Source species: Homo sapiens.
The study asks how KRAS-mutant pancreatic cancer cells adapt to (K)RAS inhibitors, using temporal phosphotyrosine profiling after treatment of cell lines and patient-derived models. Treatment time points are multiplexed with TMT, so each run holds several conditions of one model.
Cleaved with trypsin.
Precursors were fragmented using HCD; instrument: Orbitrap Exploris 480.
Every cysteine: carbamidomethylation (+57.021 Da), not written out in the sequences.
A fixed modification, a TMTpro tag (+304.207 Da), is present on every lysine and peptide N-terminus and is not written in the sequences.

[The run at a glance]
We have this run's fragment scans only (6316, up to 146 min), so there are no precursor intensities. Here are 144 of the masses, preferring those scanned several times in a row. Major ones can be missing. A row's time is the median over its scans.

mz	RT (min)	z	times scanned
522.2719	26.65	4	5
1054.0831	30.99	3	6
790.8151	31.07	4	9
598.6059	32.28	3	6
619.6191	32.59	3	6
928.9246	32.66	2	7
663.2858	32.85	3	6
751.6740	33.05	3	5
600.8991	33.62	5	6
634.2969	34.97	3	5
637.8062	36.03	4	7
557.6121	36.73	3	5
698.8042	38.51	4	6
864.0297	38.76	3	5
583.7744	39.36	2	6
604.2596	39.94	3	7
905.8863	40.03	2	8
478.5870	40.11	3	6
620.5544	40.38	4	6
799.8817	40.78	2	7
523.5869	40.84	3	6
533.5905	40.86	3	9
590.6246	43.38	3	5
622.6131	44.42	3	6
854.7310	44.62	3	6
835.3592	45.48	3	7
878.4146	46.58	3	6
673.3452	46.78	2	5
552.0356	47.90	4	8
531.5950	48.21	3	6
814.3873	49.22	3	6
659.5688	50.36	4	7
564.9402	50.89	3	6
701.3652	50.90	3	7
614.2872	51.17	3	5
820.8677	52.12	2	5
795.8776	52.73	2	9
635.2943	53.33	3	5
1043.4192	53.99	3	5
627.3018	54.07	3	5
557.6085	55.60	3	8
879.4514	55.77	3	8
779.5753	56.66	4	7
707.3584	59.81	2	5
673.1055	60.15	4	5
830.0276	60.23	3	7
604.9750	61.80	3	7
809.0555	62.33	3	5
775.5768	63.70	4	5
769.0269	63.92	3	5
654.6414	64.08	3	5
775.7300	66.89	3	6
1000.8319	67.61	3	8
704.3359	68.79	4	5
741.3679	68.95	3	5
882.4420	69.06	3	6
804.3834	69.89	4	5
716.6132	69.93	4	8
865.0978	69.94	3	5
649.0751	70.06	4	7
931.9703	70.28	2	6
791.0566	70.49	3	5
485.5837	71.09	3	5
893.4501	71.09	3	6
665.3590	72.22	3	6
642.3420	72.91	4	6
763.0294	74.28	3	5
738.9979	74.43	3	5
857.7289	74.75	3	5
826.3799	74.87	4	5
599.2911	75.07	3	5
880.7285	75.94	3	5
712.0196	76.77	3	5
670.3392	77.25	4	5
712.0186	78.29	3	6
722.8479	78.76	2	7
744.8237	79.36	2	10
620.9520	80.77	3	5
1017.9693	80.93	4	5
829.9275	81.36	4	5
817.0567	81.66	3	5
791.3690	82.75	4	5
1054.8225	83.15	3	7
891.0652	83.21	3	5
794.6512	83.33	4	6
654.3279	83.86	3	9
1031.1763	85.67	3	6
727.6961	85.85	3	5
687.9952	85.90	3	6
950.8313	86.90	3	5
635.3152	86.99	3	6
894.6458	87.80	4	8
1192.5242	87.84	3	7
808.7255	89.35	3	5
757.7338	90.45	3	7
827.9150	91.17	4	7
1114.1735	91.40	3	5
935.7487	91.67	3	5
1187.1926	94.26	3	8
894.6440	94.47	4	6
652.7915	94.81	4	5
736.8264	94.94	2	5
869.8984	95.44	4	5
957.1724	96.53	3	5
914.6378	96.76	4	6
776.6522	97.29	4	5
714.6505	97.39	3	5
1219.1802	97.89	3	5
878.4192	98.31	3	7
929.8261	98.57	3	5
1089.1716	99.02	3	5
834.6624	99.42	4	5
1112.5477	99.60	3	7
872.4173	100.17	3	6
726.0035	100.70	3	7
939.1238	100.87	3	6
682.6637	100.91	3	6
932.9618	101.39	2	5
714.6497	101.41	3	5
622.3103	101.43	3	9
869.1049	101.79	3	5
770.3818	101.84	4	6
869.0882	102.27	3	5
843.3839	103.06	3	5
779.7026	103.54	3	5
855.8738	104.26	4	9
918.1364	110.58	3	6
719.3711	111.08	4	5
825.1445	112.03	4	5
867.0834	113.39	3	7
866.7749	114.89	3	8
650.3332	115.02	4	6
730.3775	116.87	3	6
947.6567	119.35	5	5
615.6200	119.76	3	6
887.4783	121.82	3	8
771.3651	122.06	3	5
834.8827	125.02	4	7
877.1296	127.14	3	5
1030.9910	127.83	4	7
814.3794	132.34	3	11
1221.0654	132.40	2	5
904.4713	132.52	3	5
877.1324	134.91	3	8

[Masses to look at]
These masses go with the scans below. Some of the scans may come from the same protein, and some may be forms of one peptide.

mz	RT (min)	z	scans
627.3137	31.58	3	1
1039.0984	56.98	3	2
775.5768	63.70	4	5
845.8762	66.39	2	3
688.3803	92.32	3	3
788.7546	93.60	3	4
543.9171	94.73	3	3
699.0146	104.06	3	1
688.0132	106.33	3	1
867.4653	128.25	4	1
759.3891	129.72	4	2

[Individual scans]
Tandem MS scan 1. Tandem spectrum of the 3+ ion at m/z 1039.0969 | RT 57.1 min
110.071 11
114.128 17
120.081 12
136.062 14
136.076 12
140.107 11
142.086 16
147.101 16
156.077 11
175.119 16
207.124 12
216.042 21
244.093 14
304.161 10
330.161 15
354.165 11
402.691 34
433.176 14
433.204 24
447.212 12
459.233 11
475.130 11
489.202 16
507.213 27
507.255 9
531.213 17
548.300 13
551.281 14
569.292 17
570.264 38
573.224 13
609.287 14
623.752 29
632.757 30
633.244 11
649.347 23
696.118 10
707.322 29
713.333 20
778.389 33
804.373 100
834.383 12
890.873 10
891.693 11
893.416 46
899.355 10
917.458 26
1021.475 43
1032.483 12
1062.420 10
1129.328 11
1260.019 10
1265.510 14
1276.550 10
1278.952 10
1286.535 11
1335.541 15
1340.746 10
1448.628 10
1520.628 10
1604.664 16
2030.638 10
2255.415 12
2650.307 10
Candidates:
1) NETEDQY[Phospho]ALM[Oxidation]EDEDDLPHHEER (prob. 0.99)
Interpreted peaks: imm H 110.071, imm Y 136.076, y1 175.119, imm Y(ph) 216.042, internal DQ 244.093, y2 304.161, y5²⁺ 354.165, y6²⁺ 402.691, y3 433.204, y7²⁺ 459.233, internal DEDD 475.130, b2 548.300, y4 570.264, b3 649.347, y5 707.322, b4 778.389, y6 804.373, y14²⁺ 890.873, b5 893.416, y7 917.458, b6 1021.475, y8 1032.483, y10 1276.550, b8 1335.541, b9 1448.628, y12 1520.628

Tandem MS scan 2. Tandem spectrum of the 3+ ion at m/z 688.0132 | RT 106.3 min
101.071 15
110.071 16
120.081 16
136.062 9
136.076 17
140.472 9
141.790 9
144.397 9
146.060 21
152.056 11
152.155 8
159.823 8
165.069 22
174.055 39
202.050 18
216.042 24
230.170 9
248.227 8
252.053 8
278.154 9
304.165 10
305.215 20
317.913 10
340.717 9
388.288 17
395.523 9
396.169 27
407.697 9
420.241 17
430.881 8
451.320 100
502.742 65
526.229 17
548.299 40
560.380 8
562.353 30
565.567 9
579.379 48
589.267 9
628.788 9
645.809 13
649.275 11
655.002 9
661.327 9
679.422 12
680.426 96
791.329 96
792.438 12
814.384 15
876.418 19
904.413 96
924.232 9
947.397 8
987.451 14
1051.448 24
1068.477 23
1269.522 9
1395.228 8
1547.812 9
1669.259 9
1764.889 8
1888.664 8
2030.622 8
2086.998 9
Candidates:
1) DQY[Phospho]LVWLT[Phospho]QK (prob. 0.99)
Interpreted peaks: imm Q 101.071, imm Y 136.076, imm Y(ph) 216.042, whole tag 305.215, b1 420.241, y1 451.320, b2 548.299, y2-NH3 562.353, y2 579.379, b3 791.329, a4 876.418, b4 904.413

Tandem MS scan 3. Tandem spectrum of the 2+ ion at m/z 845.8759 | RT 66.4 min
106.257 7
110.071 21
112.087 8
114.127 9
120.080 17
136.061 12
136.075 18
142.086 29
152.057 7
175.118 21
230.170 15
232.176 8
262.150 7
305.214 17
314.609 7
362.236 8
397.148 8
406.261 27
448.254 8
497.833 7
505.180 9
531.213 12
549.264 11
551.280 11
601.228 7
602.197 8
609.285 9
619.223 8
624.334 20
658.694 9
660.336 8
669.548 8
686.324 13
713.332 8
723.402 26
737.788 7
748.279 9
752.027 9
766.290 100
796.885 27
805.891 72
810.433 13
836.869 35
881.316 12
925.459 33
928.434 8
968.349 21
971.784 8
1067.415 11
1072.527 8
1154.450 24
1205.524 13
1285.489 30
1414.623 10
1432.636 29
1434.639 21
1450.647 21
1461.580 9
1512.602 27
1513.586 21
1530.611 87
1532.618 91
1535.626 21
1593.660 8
Candidates:
1) TMSVSDFNY[Phospho]SR (prob. 0.99)
Interpreted peaks: imm R-NH3 112.087, imm F 120.080, imm Y 136.075, y1 175.118, y2 262.150, whole tag 305.214, b1 406.261, y3 505.180, y4-NH3 602.197, y4 619.223, b3 624.334, b4 723.402, y5-H2O 748.279, y5 766.290, prec-H3PO4²⁺ 796.885, b5 810.433, prec-H2O²⁺ 836.869, y6 881.316, b6 925.459, y7 968.349, y8 1067.415, b7 1072.527, y9 1154.450, y10 1285.489

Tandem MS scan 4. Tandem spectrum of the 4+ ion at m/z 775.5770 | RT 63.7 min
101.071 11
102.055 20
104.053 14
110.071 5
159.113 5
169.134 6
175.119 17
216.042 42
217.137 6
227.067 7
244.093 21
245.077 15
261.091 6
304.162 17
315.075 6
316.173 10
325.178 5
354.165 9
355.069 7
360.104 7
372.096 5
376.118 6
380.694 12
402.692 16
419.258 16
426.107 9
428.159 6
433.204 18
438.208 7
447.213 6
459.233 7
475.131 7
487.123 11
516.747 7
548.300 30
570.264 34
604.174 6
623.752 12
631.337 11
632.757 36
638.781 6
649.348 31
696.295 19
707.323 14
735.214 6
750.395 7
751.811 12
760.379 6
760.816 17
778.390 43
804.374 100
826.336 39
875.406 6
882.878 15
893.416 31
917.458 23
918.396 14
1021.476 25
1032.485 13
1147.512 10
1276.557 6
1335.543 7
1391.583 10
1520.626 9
Against scan 1, this peptide measures about 15.99 Da lighter. The peaks in common include that scan's y5²⁺, y6, y6²⁺, y7, y7²⁺, y8, y10 and y12. Shifted by that mass, divided by the ion's charge: scan 1's y14²⁺ to 882.878.
Candidates:
1) NETEDQY[Phospho]ALMEDEDDLPHHEER (prob. 0.99)
Interpreted peaks: imm Q 101.071, imm E 102.055, imm M 104.053, imm H 110.071, y1 175.119, imm Y(ph) 216.042, internal ED-H2O 227.067, internal DQ 244.093, internal ED 245.077, internal ME 261.091, y2 304.162, internal Y[Phospho]A 315.075, y5²⁺ 354.165, internal DED 360.104, internal QY[Phospho] 372.096, internal MED 376.118, y6²⁺ 402.692, b1 419.258, internal Y[Phospho]AL 428.159, y3 433.204, y7²⁺ 459.233, internal DEDD 475.131, internal DQY[Phospho] 487.123, y8²⁺ 516.747, b2 548.300, y4 570.264, b3-H2O 631.337, y10²⁺ 638.781, b3 649.348, y11²⁺ 696.295, y5 707.323, a4 750.395, y12-H2O²⁺ 751.811, b4-H2O 760.379, y12²⁺ 760.816, b4 778.390, y6 804.374, y13²⁺ 826.336, b5-H2O 875.406, y14²⁺ 882.878, b5 893.416, y7 917.458, y15²⁺ 918.396, b6 1021.476, y8 1032.485, y9 1147.512, y10 1276.557, b8 1335.543, y11 1391.583, y12 1520.626

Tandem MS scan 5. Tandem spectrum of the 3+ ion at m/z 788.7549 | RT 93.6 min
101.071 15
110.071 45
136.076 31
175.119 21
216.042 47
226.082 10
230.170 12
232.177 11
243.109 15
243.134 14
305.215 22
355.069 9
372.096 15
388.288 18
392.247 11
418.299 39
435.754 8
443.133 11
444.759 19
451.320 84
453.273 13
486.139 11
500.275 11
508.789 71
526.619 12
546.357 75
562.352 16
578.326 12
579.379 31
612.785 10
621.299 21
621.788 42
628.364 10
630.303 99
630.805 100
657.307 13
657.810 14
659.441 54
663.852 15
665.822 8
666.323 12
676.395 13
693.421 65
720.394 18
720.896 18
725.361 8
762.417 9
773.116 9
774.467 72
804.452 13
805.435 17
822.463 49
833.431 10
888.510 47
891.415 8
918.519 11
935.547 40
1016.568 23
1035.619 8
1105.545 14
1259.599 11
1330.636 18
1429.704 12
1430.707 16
Candidates:
1) LQLDNQY[Phospho]AVLENQK (prob. 0.99)
Interpreted peaks: imm Q 101.071, imm Y 136.076, imm Y(ph) 216.042, internal NQ 243.109, internal LE 243.134, whole tag 305.215, internal QY[Phospho] 372.096, b1 418.299, internal QY[Phospho]A 443.133, y1 451.320, internal NQY[Phospho] 486.139, b2 546.357, y2-NH3 562.352, y2 579.379, b3 659.441, y3-NH3 676.395, y3 693.421, b4 774.467, y4-H2O 804.452, y4-NH3 805.435, y4 822.463, b5 888.510, y5-NH3 918.519, y5 935.547, b6 1016.568, b7 1259.599, b8 1330.636, b9 1429.704, b9 13C 1430.707

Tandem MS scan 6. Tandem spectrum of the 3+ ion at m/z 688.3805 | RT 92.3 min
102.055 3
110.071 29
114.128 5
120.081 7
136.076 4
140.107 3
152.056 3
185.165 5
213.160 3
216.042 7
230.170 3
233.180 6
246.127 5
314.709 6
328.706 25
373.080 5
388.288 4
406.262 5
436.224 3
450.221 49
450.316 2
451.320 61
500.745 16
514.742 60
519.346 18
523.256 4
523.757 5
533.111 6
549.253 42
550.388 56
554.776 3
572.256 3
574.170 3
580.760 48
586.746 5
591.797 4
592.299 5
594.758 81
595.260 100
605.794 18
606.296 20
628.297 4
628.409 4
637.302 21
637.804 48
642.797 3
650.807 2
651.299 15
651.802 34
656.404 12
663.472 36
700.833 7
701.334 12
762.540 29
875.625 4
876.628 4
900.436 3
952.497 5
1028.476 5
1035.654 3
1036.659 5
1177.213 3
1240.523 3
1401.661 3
Candidates:
1) TLHY[Phospho]ECIVLVK (prob. 0.99)
Interpreted peaks: imm E 102.055, imm H 110.071, imm Y 136.076, internal IV-CO 185.165, internal IV 213.160, imm Y(ph) 216.042, b3²⁺ 328.706, internal Y[Phospho]E 373.080, b1 406.262, b4²⁺ 450.221, y1 451.320, b5²⁺ 514.742, b2 519.346, internal Y[Phospho]EC 533.111, y2 550.388, b6²⁺ 594.758, b6²⁺ 13C 595.260, a3 628.409, b7²⁺ 651.299, b3 656.404, y3 663.472, b8²⁺ 700.833, y4 762.540, y5 875.625, y5 13C 876.628, b5 1028.476, y6 1035.654

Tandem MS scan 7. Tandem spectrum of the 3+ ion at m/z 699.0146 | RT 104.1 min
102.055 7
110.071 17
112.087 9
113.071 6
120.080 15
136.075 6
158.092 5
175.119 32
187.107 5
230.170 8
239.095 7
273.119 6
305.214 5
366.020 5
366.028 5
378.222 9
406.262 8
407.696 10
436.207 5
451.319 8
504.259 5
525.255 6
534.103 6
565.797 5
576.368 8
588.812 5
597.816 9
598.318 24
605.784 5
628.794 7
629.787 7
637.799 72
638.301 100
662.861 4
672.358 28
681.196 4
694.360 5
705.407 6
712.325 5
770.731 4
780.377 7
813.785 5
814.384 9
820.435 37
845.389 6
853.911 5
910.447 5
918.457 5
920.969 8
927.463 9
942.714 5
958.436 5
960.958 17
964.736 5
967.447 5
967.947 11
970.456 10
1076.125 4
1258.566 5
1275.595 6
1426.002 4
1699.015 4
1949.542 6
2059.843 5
Candidates:
1) CLS[Phospho]VGMSRDAVRFGR (prob. 0.35)
2) TGLEDPERY[Phospho]LFVDR via the M+1 peak (prob. 0.25)
3) CLSVGMS[Phospho]RDAVRFGR (prob. 0.05)
Interpreted peaks (best match): imm R-NH3 112.087, imm F 120.080, y1-NH3 158.092, y1 175.119, whole tag 305.214, y10-H2O²⁺ 588.812, y10²⁺ 597.816, b8-NH3²⁺ 629.787, b8²⁺ 638.301, y6 705.407, y7 820.435, b14²⁺ 960.958, b8-NH3 1258.566, b8 1275.595

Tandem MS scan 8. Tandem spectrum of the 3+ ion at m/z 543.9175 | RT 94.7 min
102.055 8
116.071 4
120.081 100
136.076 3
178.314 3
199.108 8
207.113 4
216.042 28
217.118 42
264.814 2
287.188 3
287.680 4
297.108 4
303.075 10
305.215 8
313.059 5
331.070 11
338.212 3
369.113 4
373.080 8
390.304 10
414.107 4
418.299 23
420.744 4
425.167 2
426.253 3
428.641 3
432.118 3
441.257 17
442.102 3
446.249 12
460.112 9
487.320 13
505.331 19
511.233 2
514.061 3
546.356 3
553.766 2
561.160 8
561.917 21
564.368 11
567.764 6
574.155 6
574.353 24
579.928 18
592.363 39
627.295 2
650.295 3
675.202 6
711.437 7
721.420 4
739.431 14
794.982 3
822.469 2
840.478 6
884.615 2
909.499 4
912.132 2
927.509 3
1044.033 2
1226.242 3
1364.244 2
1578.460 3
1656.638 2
Candidates:
1) LSSFTSY[Phospho]ENPT (prob. 0.99)
Interpreted peaks: y1-H2O 102.055, imm F 120.081, imm Y 136.076, y2-H2O 199.108, imm Y(ph) 216.042, y2 217.118, internal SY[Phospho]-CO 303.075, whole tag 305.215, internal SY[Phospho]-H2O 313.059, internal SY[Phospho] 331.070, internal Y[Phospho]E 373.080, a1 390.304, internal TSY[Phospho]-H2O 414.107, b1 418.299, internal TSY[Phospho] 432.118, internal SY[Phospho]E-H2O 442.102, internal SY[Phospho]E 460.112, b2-H2O 487.320, b2 505.331, internal TSY[Phospho]E 561.160, a3 564.368, internal SY[Phospho]EN 574.155, b3-H2O 574.353, b3 592.363, a4 711.437, b4-H2O 721.420, b4 739.431, b5-H2O 822.469, b5 840.478, b6-H2O 909.499, b6 927.509

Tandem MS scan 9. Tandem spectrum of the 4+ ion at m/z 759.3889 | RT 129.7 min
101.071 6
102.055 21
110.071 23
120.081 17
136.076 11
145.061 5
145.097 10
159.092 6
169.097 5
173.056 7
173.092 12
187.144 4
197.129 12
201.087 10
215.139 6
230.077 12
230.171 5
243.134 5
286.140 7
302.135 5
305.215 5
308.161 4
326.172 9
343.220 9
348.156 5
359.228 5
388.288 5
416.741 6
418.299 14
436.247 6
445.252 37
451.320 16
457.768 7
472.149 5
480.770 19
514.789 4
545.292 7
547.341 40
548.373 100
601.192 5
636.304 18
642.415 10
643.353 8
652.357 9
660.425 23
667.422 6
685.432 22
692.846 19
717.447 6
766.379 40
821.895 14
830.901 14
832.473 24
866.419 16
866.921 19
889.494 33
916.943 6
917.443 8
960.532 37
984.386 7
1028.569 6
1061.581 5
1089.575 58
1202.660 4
Candidates:
1) IEIGDGAELTAEFLY[Phospho]DEVHPK (prob. 0.99)
Interpreted peaks: imm E 102.055, imm H 110.071, imm F 120.081, imm Y 136.076, internal GD-CO 145.061, internal TA-CO 145.097, internal GD 173.056, internal TA 173.092, internal LT-CO 187.144, internal LT-H2O 197.129, internal AE 201.087, internal LT 215.139, internal GDG 230.077, internal EI 243.134, internal IGD 286.140, internal TAE 302.135, whole tag 305.215, y3²⁺ 343.220, internal AEF 348.156, b1 418.299, y1 451.320, internal LY[Phospho]D 472.149, y6²⁺ 514.789, b2 547.341, y2 548.373, internal LY[Phospho]DE 601.192, y7²⁺ 636.304, b3-H2O 642.415, b3 660.425, y3-H2O 667.422, y3 685.432, y8²⁺ 692.846, b4 717.447, y9²⁺ 766.379, y10-H2O²⁺ 821.895, y10²⁺ 830.901, b5 832.473, y11²⁺ 866.419, y11²⁺ 13C 866.921, b6 889.494, y12²⁺ 916.943, y12²⁺ 13C 917.443, b7 960.532, y6 1028.569, a8 1061.581, b8 1089.575, b9 1202.660

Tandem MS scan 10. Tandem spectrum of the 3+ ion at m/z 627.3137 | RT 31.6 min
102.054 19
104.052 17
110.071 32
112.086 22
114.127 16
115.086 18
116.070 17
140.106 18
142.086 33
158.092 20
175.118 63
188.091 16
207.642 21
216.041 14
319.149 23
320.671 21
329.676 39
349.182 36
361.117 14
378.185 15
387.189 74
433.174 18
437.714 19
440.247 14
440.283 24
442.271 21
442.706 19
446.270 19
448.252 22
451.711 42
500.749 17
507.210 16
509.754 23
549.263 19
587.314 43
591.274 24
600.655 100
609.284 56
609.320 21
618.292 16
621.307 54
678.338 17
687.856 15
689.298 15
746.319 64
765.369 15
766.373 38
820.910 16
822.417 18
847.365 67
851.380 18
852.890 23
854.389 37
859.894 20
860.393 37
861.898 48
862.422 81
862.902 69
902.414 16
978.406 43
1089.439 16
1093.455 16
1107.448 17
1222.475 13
Candidates:
1) QY[Phospho]VSRPSSLESSR (prob. 0.90)
Interpreted peaks: imm E 102.054, imm R-NH3 112.086, y1-NH3 158.092, y1 175.118, imm Y(ph) 216.041, y3 349.182, b5-H2O²⁺ 500.749, b5²⁺ 509.754, prec-H2O³⁺ 621.307, y6 678.338, y7 765.369, b10²⁺ 766.373, y8 862.422

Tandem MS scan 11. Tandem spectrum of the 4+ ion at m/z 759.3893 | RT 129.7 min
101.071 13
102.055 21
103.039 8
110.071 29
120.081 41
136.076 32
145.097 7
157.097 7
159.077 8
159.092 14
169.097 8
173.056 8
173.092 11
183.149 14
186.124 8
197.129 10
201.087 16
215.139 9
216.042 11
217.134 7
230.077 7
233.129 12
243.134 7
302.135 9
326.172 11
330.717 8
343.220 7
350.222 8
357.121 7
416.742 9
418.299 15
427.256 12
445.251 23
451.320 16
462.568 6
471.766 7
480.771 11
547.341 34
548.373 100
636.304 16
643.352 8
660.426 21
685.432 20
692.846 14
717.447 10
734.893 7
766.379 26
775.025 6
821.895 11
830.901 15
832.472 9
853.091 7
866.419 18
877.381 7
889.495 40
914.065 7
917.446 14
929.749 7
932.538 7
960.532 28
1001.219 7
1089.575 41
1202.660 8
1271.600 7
The same precursor as scan 9 and at about the same time. The peaks in common include that scan's y2, y3, y3²⁺, y7²⁺, y8²⁺, y9²⁺, y10²⁺ and y11²⁺.
Candidates:
1) IEIGDGAELTAEFLY[Phospho]DEVHPK (prob. 0.99)
Interpreted peaks: imm E 102.055, imm H 110.071, imm F 120.081, imm Y 136.076, internal TA-CO 145.097, internal GD 173.056, internal TA 173.092, internal LT-H2O 197.129, internal AE 201.087, internal LT 215.139, imm Y(ph) 216.042, internal GDG 230.077, internal EI 243.134, internal TAE 302.135, y3²⁺ 343.220, internal LY[Phospho] 357.121, b1 418.299, y1 451.320, b2 547.341, y2 548.373, y7²⁺ 636.304, b3 660.426, y3 685.432, y8²⁺ 692.846, b4 717.447, prec-H3PO4⁴⁺ 734.893, y9²⁺ 766.379, y10-H2O²⁺ 821.895, y10²⁺ 830.901, b5 832.472, y11²⁺ 866.419, b6 889.495, a7 932.538, b7 960.532, b8 1089.575, b9 1202.660, y7 1271.600

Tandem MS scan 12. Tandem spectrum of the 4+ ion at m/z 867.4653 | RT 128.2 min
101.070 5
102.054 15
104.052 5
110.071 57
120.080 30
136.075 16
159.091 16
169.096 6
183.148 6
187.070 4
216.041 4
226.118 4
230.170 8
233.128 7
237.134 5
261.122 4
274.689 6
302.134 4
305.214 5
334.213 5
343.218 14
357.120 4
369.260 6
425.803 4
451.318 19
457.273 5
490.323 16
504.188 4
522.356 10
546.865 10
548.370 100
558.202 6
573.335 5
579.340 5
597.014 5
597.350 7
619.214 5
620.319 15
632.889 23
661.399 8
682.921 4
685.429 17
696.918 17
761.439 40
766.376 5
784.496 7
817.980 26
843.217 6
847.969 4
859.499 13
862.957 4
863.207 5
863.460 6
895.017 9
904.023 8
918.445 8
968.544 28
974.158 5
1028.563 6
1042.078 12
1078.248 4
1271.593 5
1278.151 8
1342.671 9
Against scan 11, the neutral mass is about 432.30 Da heavier. Shared peaks include that scan's y1, y2, y3, y3²⁺, y7 and y9²⁺.
Candidates:
1) KIEIGDGAELTAEFLY[Phospho]DEVHPK (prob. 0.99)
Interpreted peaks: imm E 102.054, imm H 110.071, imm F 120.080, imm Y 136.075, imm Y(ph) 216.041, internal VH 237.134, y2²⁺ 274.689, internal TAE 302.134, whole tag 305.214, y3²⁺ 343.218, internal LY[Phospho] 357.120, b1²⁺ 369.260, b2²⁺ 425.803, y1 451.318, y5²⁺ 457.273, b3²⁺ 490.323, internal FLY[Phospho] 504.188, b4²⁺ 546.865, y2 548.370, internal FLY[Phospho]D 619.214, b6²⁺ 632.889, b7²⁺ 661.399, y3 685.429, b8²⁺ 696.918, b9²⁺ 761.439, y9²⁺ 766.376, y4 784.496, b10²⁺ 817.980, b11-H2O²⁺ 859.499, prec-H2O⁴⁺ 862.957, prec-NH3⁴⁺ 863.207, prec-NH3⁴⁺ 13C 863.460, b12-H2O²⁺ 895.017, b12²⁺ 904.023, b13²⁺ 968.544, y6 1028.563, b14²⁺ 1042.078, y7 1271.593

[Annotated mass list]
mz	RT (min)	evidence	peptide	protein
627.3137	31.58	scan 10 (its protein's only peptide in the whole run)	QY[Phospho]VSRPSSLESSR	CCDC88C (rests on one peptide)
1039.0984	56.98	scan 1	NETEDQY[Phospho]ALM[Oxidation]EDEDDLPHHEER	PIK3R2
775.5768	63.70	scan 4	NETEDQY[Phospho]ALMEDEDDLPHHEER	PIK3R2
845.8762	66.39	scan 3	TMSVSDFNY[Phospho]SR	ERBIN
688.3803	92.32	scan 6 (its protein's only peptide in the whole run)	TLHY[Phospho]ECIVLVK	NUDT5 (rests on one peptide)
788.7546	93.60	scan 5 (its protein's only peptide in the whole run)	LQLDNQY[Phospho]AVLENQK	CDV3 (rests on one peptide)
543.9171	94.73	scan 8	LSSFTSY[Phospho]ENPT	PTK6
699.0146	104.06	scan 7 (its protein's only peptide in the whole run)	CLS[Phospho]VGMSRDAVRFGR (only a guess)	NR1D1 (or a close relative), if the peptide is right (rests on one peptide)
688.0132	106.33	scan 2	DQY[Phospho]LVWLT[Phospho]QK	PIK3R2
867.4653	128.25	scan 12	KIEIGDGAELTAEFLY[Phospho]DEVHPK	TWF2
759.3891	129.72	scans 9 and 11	IEIGDGAELTAEFLY[Phospho]DEVHPK	TWF2

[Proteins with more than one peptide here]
- Scans 1, 2 and 4: 2 peptides of Phosphatidylinositol 3-kinase regulatory subunit beta (PIK3R2, O00459). These scans cover residues 575-584 and 599-620 of its 728 residues.
- Scans 9, 11 and 12: 2 peptides of Twinfilin-2 (TWF2, Q6IBS0). These scans cover residues 294-315 of its 349 residues.